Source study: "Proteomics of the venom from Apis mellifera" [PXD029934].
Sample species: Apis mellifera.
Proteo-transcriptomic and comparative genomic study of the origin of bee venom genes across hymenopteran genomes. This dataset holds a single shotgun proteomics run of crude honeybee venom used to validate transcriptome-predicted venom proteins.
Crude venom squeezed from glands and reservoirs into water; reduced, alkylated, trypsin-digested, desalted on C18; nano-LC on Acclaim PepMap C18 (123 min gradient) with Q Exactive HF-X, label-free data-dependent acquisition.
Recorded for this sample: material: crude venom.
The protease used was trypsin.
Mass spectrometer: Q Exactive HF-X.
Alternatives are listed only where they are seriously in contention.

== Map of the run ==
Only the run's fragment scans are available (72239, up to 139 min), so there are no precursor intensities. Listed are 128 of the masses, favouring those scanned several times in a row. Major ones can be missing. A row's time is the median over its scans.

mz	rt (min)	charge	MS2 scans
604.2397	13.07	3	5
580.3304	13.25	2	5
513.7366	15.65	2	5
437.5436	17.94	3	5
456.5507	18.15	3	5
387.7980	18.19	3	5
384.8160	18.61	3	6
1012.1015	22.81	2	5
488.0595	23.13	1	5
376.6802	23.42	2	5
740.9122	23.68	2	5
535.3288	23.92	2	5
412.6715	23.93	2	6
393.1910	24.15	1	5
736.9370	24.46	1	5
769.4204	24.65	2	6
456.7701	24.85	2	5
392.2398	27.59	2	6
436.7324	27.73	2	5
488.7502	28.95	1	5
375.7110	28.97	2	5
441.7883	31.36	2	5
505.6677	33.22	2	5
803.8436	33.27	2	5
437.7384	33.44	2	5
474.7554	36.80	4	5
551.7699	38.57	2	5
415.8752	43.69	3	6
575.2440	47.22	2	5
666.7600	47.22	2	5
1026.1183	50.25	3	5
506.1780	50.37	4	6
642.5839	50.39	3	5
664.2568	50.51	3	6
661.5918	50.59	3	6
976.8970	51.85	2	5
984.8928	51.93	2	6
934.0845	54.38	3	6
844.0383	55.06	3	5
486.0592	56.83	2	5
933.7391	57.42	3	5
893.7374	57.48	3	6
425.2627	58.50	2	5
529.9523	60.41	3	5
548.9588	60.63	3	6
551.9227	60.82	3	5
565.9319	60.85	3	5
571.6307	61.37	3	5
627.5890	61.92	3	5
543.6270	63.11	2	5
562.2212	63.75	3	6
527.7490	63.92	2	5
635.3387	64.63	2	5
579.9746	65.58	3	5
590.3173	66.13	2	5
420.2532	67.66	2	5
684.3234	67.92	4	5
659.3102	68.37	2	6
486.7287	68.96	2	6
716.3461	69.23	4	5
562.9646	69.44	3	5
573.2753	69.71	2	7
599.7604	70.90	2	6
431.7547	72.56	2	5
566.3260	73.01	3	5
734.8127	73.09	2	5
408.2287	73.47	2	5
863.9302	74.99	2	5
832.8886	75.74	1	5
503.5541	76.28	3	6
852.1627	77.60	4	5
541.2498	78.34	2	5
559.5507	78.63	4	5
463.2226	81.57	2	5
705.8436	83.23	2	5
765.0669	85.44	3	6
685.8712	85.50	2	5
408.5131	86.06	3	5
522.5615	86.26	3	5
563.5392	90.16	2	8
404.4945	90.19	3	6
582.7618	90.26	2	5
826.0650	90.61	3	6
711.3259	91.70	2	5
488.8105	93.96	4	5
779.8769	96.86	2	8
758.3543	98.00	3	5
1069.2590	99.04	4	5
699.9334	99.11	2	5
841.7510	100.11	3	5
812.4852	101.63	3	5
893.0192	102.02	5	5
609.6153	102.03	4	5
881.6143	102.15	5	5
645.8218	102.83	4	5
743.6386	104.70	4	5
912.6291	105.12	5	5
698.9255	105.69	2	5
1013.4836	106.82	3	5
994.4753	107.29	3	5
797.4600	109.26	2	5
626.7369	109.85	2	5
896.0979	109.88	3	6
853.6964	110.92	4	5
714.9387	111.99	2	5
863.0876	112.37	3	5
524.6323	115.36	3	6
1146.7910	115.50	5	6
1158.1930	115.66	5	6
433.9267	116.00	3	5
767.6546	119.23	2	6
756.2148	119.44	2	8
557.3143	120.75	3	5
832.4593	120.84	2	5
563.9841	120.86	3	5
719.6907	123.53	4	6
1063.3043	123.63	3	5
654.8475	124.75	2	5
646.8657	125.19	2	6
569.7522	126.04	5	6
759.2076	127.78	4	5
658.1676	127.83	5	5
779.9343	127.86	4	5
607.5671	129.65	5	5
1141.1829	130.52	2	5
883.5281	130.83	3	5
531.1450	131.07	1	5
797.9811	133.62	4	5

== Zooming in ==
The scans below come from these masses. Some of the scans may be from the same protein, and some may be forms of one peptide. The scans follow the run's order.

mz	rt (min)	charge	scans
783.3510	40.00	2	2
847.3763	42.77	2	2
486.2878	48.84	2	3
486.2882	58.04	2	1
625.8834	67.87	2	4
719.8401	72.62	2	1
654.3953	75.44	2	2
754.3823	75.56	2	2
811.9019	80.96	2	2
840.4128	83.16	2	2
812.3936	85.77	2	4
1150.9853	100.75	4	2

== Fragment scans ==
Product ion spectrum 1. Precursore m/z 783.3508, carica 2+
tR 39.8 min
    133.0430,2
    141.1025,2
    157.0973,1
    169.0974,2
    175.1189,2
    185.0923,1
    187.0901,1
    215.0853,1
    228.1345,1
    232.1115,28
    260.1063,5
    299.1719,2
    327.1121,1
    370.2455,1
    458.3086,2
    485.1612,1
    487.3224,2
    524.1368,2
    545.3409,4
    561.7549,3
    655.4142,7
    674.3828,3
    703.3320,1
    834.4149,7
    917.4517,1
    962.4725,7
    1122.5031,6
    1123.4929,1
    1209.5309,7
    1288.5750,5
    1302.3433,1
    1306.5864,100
Peptide matches:
1. C(cam)VPSC(cam)QC(cam)ESGLLR 99%
From: Chymotrypsin inhibitor (100576444, A0A7M7GAF4)
Explained peaks: a1 (133.0430), PS-CO internal (157.0973), y1 (175.1189), PS internal (185.0923), a2 (232.1115), b2 (260.1063), y4 (458.3086), y5 (545.3409), y9 2+ (561.7549), y6 (674.3828), y12 2+ (703.3320), y7 (834.4149), y8 (962.4725), y9 (1122.5031), y10 (1209.5309), y11-H2O (1288.5750), y11 (1306.5864)

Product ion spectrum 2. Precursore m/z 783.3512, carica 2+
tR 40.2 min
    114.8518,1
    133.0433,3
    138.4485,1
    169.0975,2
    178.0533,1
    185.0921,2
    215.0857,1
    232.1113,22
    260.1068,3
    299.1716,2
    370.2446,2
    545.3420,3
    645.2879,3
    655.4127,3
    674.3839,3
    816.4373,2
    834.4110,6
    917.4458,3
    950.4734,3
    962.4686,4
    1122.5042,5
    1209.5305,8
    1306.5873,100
Same precursor as scan 1 and at about the same time. Recurring here: scan 1's b2, y5, y6, y7, y8, y9, y10 and y11.
Peptide matches:
1. C(cam)VPSC(cam)QC(cam)ESGLLR 99%
From: Chymotrypsin inhibitor (100576444, A0A7M7GAF4)
Explained peaks: a1 (133.0433), PS internal (185.0921), a2 (232.1113), b2 (260.1068), y5 (545.3420), y11-NH3 2+ (645.2879), y6 (674.3839), y7 (834.4110), y8 (962.4686), y9 (1122.5042), y10 (1209.5305), y11 (1306.5873)

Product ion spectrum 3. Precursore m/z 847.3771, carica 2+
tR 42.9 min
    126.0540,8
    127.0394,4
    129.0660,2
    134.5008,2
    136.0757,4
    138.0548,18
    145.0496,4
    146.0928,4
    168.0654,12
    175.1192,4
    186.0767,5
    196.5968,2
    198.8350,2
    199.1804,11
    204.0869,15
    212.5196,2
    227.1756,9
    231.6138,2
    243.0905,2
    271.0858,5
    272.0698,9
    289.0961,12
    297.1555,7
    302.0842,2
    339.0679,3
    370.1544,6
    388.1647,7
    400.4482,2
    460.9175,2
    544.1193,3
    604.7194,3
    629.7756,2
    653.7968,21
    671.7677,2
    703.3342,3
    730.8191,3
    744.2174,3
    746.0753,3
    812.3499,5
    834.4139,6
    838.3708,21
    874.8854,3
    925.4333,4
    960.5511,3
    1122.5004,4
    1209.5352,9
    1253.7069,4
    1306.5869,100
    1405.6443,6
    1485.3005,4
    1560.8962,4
Compared with scan 2, the neutral mass is about 128.05 Da heavier. Recurring here: that scan's y7, y9, y10 and y11. Moved by the same mass: that scan's b2 to 388.1647 (b3 here).
Peptide matches:
1. QC(cam)VPSC(cam)QC(cam)ESGLLR 90%
From: Chymotrypsin inhibitor (100576444, A0A7M7GAF4)
Explained peaks: y1 (175.1192), LL-CO internal (199.1804), LL internal (227.1756), b2-H2O (271.0858), b2-NH3 (272.0698), b2 (289.0961), b3-H2O (370.1544), b3 (388.1647), y11 2+ (653.7968), y12 2+ (703.3342), y7 (834.4139), p-H2O 2+ (838.3708), y9 (1122.5004), y10 (1209.5352), y11 (1306.5869), y12 (1405.6443)

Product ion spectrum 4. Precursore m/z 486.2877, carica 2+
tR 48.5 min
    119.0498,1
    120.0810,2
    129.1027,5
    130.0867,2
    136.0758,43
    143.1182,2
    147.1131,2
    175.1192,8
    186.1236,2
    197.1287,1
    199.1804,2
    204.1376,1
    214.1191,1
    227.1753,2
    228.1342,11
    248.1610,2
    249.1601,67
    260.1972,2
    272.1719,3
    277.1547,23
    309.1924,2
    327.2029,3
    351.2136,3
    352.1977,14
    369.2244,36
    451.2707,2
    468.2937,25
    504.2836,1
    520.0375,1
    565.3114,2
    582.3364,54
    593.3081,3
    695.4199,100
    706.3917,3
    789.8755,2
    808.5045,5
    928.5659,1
Peptide matches:
1. YIINVPPR 99%
From: Secapin-1 (C0HLU0)
Explained peaks: Imm-Y (136.0758), y1 (175.1192), NV-CO internal (186.1236), VP internal (197.1287), II-CO internal (199.1804), NV internal (214.1191), II internal (227.1753), IN internal (228.1342), a2 (249.1601), y2 (272.1719), b2 (277.1547), INV internal (327.2029), y3-H2O (351.2136), y3-NH3 (352.1977), y3 (369.2244), y4-NH3 (451.2707), y4 (468.2937), b4 (504.2836), y5-NH3 (565.3114), y5 (582.3364), y6 (695.4199), y7 (808.5045)

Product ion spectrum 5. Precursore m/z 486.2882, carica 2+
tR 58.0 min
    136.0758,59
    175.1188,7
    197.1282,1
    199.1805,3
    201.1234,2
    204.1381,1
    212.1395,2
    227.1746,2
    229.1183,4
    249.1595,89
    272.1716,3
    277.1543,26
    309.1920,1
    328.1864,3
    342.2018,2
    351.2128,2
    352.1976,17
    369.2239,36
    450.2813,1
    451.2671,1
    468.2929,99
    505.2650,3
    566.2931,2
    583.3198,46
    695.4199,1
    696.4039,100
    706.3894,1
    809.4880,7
Same precursor as scan 4, but 10 min later. Recurring here: scan 4's b2, y1, y2, y3, y4 and y6.
Peptide matches:
1. YIINVPPR 98%
From: Secapin-1 (C0HLU0)
Explained peaks: Imm-Y (136.0758), y1 (175.1188), VP internal (197.1282), II-CO internal (199.1805), II internal (227.1746), a2 (249.1595), y2 (272.1716), b2 (277.1543), y3-H2O (351.2128), y3-NH3 (352.1976), y3 (369.2239), y4-H2O (450.2813), y4-NH3 (451.2671), y4 (468.2929), y6 (695.4199)

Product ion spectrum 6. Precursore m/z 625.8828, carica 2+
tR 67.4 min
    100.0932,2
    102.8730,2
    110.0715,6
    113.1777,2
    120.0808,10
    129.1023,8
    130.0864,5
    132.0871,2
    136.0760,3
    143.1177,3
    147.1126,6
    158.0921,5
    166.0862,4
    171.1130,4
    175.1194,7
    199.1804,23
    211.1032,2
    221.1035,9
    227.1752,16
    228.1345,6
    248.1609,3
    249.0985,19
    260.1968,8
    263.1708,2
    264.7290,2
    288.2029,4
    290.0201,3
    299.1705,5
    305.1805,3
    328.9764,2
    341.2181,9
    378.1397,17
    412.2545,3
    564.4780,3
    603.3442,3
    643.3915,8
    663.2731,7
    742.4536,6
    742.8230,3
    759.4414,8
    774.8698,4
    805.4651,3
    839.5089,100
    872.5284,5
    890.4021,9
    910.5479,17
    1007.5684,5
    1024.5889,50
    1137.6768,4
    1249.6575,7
Peptide matches:
1. ILNAPVNQLIR 99%
From: Major royal jelly protein 9 (Mrjp9, A0A7M6W880)
Explained peaks: y1-NH3 (158.0921), y1 (175.1194), a2 (199.1804), b2 (227.1752), LN internal (228.1345), y2 (288.2029), LNA internal (299.1705), b3 (341.2181), b4 (412.2545), y5 (643.3915), y6 (742.4536), y7 (839.5089), y8 (910.5479), y9-NH3 (1007.5684), y9 (1024.5889), y10 (1137.6768)

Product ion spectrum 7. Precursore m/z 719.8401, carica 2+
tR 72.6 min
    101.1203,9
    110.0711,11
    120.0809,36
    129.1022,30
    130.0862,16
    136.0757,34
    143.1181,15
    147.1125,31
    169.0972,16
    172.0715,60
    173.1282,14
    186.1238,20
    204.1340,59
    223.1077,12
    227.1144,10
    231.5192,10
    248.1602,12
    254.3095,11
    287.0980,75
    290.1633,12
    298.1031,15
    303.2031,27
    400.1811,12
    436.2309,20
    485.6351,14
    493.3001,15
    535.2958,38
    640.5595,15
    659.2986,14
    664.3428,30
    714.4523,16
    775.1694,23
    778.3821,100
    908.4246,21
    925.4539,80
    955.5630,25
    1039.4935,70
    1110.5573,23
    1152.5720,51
Peptide matches:
1. NGDLNFNEVNFR 99%
From: Major royal jelly protein 9 (Mrjp9, A0A7M6W880)
Explained peaks: Imm-F (120.0809), b2 (172.0715), b3 (287.0980), b4 (400.1811), y3 (436.2309), y4 (535.2958), y5 (664.3428), y6 (778.3821), y7-NH3 (908.4246), y7 (925.4539), y8 (1039.4935), y9 (1152.5720)

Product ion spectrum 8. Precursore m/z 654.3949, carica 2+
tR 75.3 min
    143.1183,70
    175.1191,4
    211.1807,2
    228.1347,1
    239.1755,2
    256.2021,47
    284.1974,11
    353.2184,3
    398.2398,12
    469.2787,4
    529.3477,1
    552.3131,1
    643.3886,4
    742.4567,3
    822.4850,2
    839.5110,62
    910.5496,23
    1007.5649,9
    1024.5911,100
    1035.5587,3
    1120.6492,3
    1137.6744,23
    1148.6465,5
Relative to scan 6, the neutral mass is about 57.02 Da heavier. Recurring here: scan 6's y1, y5, y6, y7, y8, y9 and y10. Shifted by that mass: scan 6's b2 to 284.1974, b3 to 398.2398, b4 to 469.2787.
Peptide matches:
1. (cam)-ILNAPVNQLIR 85%
From: Major royal jelly protein 9 (Mrjp9, A0A7M6W880)
Explained peaks: a1 (143.1183), y1 (175.1191), LN internal (228.1347), a2 (256.2021), b2 (284.1974), b3 (398.2398), b4 (469.2787), y4 (529.3477), PVNQL internal (552.3131), y5 (643.3886), y6 (742.4567), y7-NH3 (822.4850), y7 (839.5110), y8 (910.5496), y9-NH3 (1007.5649), y9 (1024.5911), y10-NH3 (1120.6492), y10 (1137.6744)

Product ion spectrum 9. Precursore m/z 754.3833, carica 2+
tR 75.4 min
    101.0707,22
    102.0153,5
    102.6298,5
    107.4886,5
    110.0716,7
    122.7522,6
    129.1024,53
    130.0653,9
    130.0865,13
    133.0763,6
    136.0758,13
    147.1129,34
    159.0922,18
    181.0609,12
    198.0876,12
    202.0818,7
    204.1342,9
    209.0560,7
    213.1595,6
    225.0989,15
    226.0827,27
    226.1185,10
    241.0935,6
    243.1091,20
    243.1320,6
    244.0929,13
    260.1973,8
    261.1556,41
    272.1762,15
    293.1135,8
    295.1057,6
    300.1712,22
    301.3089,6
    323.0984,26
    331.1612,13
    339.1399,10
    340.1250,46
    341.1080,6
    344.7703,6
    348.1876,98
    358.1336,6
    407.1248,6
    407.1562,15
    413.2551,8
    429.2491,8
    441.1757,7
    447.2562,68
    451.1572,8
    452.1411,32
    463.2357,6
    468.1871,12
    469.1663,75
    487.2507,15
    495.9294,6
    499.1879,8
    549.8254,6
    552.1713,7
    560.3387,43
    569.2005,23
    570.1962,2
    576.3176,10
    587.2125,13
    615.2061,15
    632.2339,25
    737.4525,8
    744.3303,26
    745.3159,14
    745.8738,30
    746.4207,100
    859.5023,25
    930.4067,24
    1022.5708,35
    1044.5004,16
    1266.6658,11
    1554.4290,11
Peptide matches:
1. QNNEYIWIVSNK 99%
From: Major royal jelly protein 9 (Mrjp9, A0A7M6W880)
Explained peaks: a1 (101.0707), y1-H2O (129.1024), y1-NH3 (130.0865), Imm-Y (136.0758), y1 (147.1129), Imm-W (159.0922), SN internal (202.0818), IV internal (213.1595), b2-H2O (225.0989), b2-NH3 (226.0827), b2 (243.1091), NE internal (244.0929), y2 (261.1556), IW-CO internal (272.1762), EY internal (293.1135), IW internal (300.1712), y3-NH3 (331.1612), b3-H2O (339.1399), b3-NH3 (340.1250), y3 (348.1876), NNE internal (358.1336), NEY internal (407.1562), IWI internal (413.2551), y4-H2O (429.2491), y4 (447.2562), YIW internal (463.2357), b4-H2O (468.1871), b4-NH3 (469.1663), y5 (560.3387), YIWI internal (576.3176), b5-NH3 (632.2339), b6-H2O (744.3303), b6-NH3 (745.3159), p-NH3 2+ (745.8738), y6 (746.4207), y7 (859.5023), b7-H2O (930.4067), y8 (1022.5708)

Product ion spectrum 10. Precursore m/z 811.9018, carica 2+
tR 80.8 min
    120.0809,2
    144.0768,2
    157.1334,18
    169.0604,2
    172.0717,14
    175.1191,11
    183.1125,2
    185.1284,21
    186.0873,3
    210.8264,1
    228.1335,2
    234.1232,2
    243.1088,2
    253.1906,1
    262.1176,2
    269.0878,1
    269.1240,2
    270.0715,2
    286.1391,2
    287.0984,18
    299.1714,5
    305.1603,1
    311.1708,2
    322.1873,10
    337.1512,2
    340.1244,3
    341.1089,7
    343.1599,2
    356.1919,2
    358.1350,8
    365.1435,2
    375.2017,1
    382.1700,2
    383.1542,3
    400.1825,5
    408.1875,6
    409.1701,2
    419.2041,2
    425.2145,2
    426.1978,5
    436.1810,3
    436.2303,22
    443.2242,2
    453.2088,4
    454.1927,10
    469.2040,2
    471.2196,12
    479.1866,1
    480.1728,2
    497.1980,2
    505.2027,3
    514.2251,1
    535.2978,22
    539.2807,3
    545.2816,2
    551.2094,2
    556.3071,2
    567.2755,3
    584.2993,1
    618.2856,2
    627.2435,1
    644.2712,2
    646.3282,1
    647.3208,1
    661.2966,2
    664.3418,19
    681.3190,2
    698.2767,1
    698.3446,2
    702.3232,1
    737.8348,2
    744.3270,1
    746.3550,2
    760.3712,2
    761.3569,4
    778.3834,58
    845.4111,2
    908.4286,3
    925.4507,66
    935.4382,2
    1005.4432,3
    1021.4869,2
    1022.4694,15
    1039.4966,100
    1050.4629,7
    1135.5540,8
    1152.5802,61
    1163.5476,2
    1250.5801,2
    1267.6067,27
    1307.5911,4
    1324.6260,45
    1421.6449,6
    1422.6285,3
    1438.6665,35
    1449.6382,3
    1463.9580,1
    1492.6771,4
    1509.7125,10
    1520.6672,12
Relative to scan 7, this peptide measures about 184.12 Da heavier. Recurring here: scan 7's y3, y4, y5, y6, y7, y8 and y9. Shifted by that mass: that scan's b2 to 356.1919 (b4 here), b3 to 471.2196 (b5 here), b4 to 584.2993 (b6 here).
Peptide matches:
1. IANGDLNFNEVNFR 99%
From: Major royal jelly protein 9 (Mrjp9, A0A7M6W880)
Explained peaks: Imm-F (120.0809), NG-CO internal (144.0768), a2 (157.1334), NG internal (172.0717), y1 (175.1191), b2 (185.1284), AN internal (186.0873), LN internal (228.1335), NF-CO internal (234.1232), ANG internal (243.1088), NF internal (262.1176), GDL internal (286.1391), NGD internal (287.0984), b3 (299.1714), y2-NH3 (305.1603), y2 (322.1873), DLN internal (343.1599), b4 (356.1919), ANGD internal (358.1350), LNF internal (375.2017), NGDL internal (400.1825), y3-NH3 (419.2041), y3 (436.2303), a5 (443.2242), b5-H2O (453.2088), b5-NH3 (454.1927), b5 (471.2196), NFNE internal (505.2027), y4 (535.2978), a6 (556.3071), b6-NH3 (567.2755), b6 (584.2993), y5-H2O (646.3282), y5-NH3 (647.3208), y5 (664.3418), b7-NH3 (681.3190), b7 (698.3446), y13-H2O 2+ (746.3550), y6-H2O (760.3712), y6-NH3 (761.3569), y6 (778.3834), b8 (845.4111), y7-NH3 (908.4286), y7 (925.4507), y8-H2O (1021.4869), y8-NH3 (1022.4694), y8 (1039.4966), y9-NH3 (1135.5540), y9 (1152.5802), y10-NH3 (1250.5801), y10 (1267.6067), y11-NH3 (1307.5911), y11 (1324.6260), y12-NH3 (1421.6449), y12 (1438.6665), y13-NH3 (1492.6771), y13 (1509.7125)

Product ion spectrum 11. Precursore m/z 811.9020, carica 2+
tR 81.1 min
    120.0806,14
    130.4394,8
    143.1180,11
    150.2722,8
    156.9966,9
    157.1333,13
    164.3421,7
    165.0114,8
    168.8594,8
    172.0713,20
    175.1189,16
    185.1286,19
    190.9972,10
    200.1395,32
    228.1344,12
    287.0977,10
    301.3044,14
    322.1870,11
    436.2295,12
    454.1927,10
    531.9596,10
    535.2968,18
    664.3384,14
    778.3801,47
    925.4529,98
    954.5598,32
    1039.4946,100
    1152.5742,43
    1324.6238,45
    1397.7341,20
The same precursor as scan 10 and at about the same time. The peaks in common include that scan's y3, y4, y5, y6, y7, y8, y9 and y11.
Peptide matches:
1. IANGDLNFNEVNFR 99%
From: Major royal jelly protein 9 (Mrjp9, A0A7M6W880)
Explained peaks: Imm-F (120.0806), a2 (157.1333), NG internal (172.0713), y1 (175.1189), b2 (185.1286), LN-CO internal (200.1395), LN internal (228.1344), NGD internal (287.0977), y2 (322.1870), y3 (436.2295), b5-NH3 (454.1927), y4 (535.2968), y5 (664.3384), y6 (778.3801), y7 (925.4529), y8 (1039.4946), y9 (1152.5742), y11 (1324.6238)

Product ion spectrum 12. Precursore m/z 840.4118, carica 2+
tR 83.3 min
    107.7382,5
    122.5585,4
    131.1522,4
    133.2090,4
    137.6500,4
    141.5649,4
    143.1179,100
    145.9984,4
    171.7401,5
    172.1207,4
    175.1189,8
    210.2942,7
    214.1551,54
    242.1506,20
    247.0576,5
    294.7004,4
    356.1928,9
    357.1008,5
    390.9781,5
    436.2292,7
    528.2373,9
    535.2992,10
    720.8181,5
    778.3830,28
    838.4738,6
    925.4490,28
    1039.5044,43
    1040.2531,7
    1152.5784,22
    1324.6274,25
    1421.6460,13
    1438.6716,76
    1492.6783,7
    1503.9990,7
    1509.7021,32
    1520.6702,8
Compared with scan 11, the neutral mass is about 57.02 Da heavier. The peaks in common include that scan's y1, y3, y4, y6, y7, y8, y9 and y11. Shifted by that mass: that scan's b2 to 242.1506.
Peptide matches:
1. (cam)-IANGDLNFNEVNFR 75%
From: Major royal jelly protein 9 (Mrjp9, A0A7M6W880), if the peptide is right
Explained peaks: a1 (143.1179), y1 (175.1189), a2 (214.1551), b2 (242.1506), b3 (356.1928), y3 (436.2292), b5 (528.2373), y4 (535.2992), y6 (778.3830), y7 (925.4490), y8 (1039.5044), y9 (1152.5784), y11 (1324.6274), y12-NH3 (1421.6460), y12 (1438.6716), y13-NH3 (1492.6783), y13 (1509.7021)

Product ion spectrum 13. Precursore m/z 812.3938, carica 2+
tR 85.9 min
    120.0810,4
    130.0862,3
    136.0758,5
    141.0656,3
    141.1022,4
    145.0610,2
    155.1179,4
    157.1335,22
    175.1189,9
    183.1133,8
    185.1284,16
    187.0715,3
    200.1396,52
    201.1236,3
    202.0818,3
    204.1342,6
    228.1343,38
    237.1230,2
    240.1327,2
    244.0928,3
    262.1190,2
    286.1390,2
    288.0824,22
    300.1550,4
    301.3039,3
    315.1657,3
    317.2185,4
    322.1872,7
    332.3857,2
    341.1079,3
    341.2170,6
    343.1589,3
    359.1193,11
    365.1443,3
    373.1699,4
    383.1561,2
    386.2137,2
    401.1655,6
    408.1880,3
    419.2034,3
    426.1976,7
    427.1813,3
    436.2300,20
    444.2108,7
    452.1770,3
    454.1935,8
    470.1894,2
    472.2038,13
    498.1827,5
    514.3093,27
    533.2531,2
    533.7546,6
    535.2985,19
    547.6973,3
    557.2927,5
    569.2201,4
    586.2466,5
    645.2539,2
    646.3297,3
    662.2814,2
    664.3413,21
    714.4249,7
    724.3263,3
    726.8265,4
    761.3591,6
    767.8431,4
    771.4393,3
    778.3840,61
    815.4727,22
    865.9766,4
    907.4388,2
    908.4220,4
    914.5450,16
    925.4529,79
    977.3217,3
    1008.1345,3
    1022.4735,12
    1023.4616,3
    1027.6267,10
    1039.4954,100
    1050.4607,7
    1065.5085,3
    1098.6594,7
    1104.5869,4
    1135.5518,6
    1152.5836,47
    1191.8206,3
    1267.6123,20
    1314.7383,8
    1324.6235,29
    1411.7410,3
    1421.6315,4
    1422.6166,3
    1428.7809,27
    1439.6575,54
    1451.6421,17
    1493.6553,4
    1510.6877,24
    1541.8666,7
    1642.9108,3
Compared with scan 11, the neutral mass is about 0.98 Da heavier. The peaks in common include that scan's y3, y4, y5, y6, y7, y8, y9 and y11.
Peptide matches:
1. IAN(deam)GDLNFNEVNFR 99%
From: Major royal jelly protein 9 (Mrjp9, A0A7M6W880)
Explained peaks: Imm-F (120.0810), a2 (157.1335), y1 (175.1189), b2 (185.1284), AN(deam) internal (187.0715), LN-CO internal (200.1396), LN internal (228.1343), NE internal (244.0928), NF internal (262.1190), GDL internal (286.1390), N(deam)GD internal (288.0824), b3 (300.1550), y2 (322.1872), DLN internal (343.1589), AN(deam)GD internal (359.1193), N(deam)GDL internal (401.1655), y3-NH3 (419.2034), y3 (436.2300), a5 (444.2108), b5-H2O (454.1935), b5 (472.2038), y4 (535.2985), y5-H2O (646.3297), y5 (664.3413), y6-NH3 (761.3591), y6 (778.3840), y7-H2O (907.4388), y7-NH3 (908.4220), y7 (925.4529), y8-NH3 (1022.4735), y8 (1039.4954), y9-NH3 (1135.5518), y9 (1152.5836), y10 (1267.6123), y11 (1324.6235), y12-H2O (1421.6315), y12-NH3 (1422.6166), y12 (1439.6575), y13-NH3 (1493.6553), y13 (1510.6877)

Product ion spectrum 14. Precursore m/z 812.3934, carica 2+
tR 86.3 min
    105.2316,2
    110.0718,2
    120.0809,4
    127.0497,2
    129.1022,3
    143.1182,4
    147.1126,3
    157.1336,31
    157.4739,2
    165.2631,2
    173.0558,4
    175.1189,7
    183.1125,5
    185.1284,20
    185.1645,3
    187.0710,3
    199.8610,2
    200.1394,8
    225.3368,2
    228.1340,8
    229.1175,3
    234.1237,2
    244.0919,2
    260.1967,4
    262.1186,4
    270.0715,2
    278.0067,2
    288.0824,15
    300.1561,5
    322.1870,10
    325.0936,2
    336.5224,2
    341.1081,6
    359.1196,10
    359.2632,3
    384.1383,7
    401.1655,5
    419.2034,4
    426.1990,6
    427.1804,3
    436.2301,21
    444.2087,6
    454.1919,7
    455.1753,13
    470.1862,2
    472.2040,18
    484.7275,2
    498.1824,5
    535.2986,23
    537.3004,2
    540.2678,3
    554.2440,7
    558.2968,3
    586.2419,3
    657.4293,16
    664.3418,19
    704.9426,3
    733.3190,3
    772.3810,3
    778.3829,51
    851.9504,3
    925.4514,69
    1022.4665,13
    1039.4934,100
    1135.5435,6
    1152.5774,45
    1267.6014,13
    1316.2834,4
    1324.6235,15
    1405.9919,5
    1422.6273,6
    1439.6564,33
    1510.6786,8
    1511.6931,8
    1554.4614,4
The same precursor as scan 13 and at about the same time. The peaks in common include that scan's y6, y7, y8, y9, y10, y11, y12 and y13.
Peptide matches:
1. IAN(deam)GDLNFNEVNFR 99%
From: Major royal jelly protein 9 (Mrjp9, A0A7M6W880)
Explained peaks: Imm-F (120.0809), a2 (157.1336), N(deam)G internal (173.0558), y1 (175.1189), b2 (185.1284), AN(deam) internal (187.0710), LN-CO internal (200.1394), LN internal (228.1340), DL internal (229.1175), NF-CO internal (234.1237), NE internal (244.0919), NF internal (262.1186), N(deam)GD internal (288.0824), b3 (300.1561), y2 (322.1870), AN(deam)GD internal (359.1196), N(deam)GDL internal (401.1655), y3-NH3 (419.2034), y3 (436.2301), a5 (444.2087), b5-H2O (454.1919), b5-NH3 (455.1753), b5 (472.2040), y4 (535.2986), y5 (664.3418), y6 (778.3829), y7 (925.4514), y8-NH3 (1022.4665), y8 (1039.4934), y9-NH3 (1135.5435), y9 (1152.5774), y10 (1267.6014), y11 (1324.6235), y12-NH3 (1422.6273), y12 (1439.6564), y13 (1510.6786), y13 iso1 (1511.6931)

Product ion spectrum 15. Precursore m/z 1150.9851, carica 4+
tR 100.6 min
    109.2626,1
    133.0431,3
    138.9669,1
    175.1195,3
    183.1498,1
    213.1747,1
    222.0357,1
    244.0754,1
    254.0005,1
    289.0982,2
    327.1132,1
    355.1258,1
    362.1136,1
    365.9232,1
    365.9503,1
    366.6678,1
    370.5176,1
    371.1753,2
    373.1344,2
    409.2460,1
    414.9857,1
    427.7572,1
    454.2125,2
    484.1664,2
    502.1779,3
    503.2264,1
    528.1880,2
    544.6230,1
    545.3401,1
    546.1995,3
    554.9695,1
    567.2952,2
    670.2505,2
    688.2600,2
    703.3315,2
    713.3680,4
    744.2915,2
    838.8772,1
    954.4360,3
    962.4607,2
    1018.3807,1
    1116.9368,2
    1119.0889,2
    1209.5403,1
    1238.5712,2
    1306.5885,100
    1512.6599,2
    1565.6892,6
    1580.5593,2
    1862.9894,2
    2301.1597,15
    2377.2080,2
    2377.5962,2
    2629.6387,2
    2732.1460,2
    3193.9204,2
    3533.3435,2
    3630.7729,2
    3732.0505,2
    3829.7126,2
Against scan 3, the neutral mass is about 2907.17 Da heavier. The peaks in common include scan 3's y1, y10, y11 and y12 2+.
Peptide matches:
1. ENEEWQSC(cam)GTAC(cam)QPSC(cam)SNPTPIC(cam)TLQC(cam)VPSC(cam)QC(cam)ESGLLR 90%
From: Chymotrypsin inhibitor (100576444, A0A7M7GAF4)
Explained peaks: Imm-C(cam) (133.0431), y1 (175.1195), C(cam)Q internal (289.0982), b3-H2O (355.1258), C(cam)SN internal (362.1136), PIC(cam) internal (371.1753), b3 (373.1344), PTPI internal (409.2460), b4-H2O (484.1664), b4 (502.1779), C(cam)TLQ internal (503.2264), y5 (545.3401), PSC(cam)SN internal (546.1995), b5-H2O (670.2505), b5 (688.2600), y12 2+ (703.3315), PIC(cam)TLQ internal (713.3680), y14-NH3 2+ (838.8772), y16 2+ (954.4360), y8 (962.4607), y10 (1209.5403), y21 2+ (1238.5712), y11 (1306.5885), y13 (1565.6892), b13 (1580.5593)

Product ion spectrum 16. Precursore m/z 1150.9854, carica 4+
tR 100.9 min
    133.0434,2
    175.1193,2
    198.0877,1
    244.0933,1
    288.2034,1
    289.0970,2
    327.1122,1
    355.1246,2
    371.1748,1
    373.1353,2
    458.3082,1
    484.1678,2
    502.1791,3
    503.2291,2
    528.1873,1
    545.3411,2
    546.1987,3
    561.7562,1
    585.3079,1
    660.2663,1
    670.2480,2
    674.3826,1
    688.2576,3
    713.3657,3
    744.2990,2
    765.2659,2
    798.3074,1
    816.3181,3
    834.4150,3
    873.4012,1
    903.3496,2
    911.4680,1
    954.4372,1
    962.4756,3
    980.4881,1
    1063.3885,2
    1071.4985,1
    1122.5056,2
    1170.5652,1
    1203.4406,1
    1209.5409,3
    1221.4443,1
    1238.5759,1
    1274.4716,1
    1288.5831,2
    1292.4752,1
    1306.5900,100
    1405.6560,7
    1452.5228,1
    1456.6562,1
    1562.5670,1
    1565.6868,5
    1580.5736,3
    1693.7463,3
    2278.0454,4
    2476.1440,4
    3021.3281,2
Same precursor as scan 15 and at about the same time. Recurring here: scan 15's y1, y5, y8, y10, y11, y13, y16 2+ and y21 2+.
Peptide matches:
1. ENEEWQSC(cam)GTAC(cam)QPSC(cam)SNPTPIC(cam)TLQC(cam)VPSC(cam)QC(cam)ESGLLR 99%
From: Chymotrypsin inhibitor (100576444, A0A7M7GAF4)
Explained peaks: Imm-C(cam) (133.0434), y1 (175.1193), b2 (244.0933), y2 (288.2034), C(cam)Q internal (289.0970), b3-H2O (355.1246), PIC(cam) internal (371.1748), b3 (373.1353), y4 (458.3082), b4-H2O (484.1678), b4 (502.1791), C(cam)TLQ internal (503.2291), y5 (545.3411), PSC(cam)SN internal (546.1987), y9 2+ (561.7562), PIC(cam)TL internal (585.3079), a5 (660.2663), b5-H2O (670.2480), y6 (674.3826), b5 (688.2576), PIC(cam)TLQ internal (713.3657), b6-H2O (798.3074), b6 (816.3181), y7 (834.4150), b7 (903.3496), y16 2+ (954.4372), y8 (962.4756), b8 (1063.3885), y9 (1122.5056), b10-H2O (1203.4406), y10 (1209.5409), b10 (1221.4443), y21 2+ (1238.5759), b11-H2O (1274.4716), y11-H2O (1288.5831), b11 (1292.4752), y11 (1306.5900), y12 (1405.6560), b12 (1452.5228), b13-H2O (1562.5670), y13 (1565.6868), b13 (1580.5736), y14 (1693.7463), y19 (2278.0454), y21 (2476.1440), y26 (3021.3281)

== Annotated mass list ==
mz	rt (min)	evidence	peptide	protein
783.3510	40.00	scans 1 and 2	C(cam)VPSC(cam)QC(cam)ESGLLR	Chymotrypsin inhibitor (A0A7M7GAF4)
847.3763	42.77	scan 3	QC(cam)VPSC(cam)QC(cam)ESGLLR	Chymotrypsin inhibitor (A0A7M7GAF4)
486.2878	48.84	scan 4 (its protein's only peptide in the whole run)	YIINVPPR	Secapin-1 (C0HLU0) (rests on one peptide)
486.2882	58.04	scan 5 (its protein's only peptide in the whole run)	YIINVPPR	Secapin-1 (C0HLU0) (rests on one peptide)
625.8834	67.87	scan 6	ILNAPVNQLIR	Mrjp9
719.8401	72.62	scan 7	NGDLNFNEVNFR	Mrjp9
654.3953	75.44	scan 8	(cam)-ILNAPVNQLIR	Mrjp9
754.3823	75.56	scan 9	QNNEYIWIVSNK	Mrjp9
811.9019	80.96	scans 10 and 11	IANGDLNFNEVNFR	Mrjp9
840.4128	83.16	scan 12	(cam)-IANGDLNFNEVNFR (uncertain)	Mrjp9, if the peptide is right
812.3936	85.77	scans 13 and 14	IAN(deam)GDLNFNEVNFR	Mrjp9
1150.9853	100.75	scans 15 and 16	ENEEWQSC(cam)GTAC(cam)QPSC(cam)SNPTPIC(cam)TLQC(cam)VPSC(cam)QC(cam)ESGLLR	Chymotrypsin inhibitor (A0A7M7GAF4)

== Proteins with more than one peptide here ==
- Scans 1, 2, 3, 15 and 16: 3 peptides of Chymotrypsin inhibitor (100576444, A0A7M7GAF4). These scans cover residues 32-70 of its 82 residues.
- Scans 6, 7, 8, 9, 10, 11, 13 and 14: 4 peptides of Major royal jelly protein 9 (Mrjp9, A0A7M6W880). These scans cover residues 368-379 and 383-407 of its 423 residues. Scan 12 may belong here too.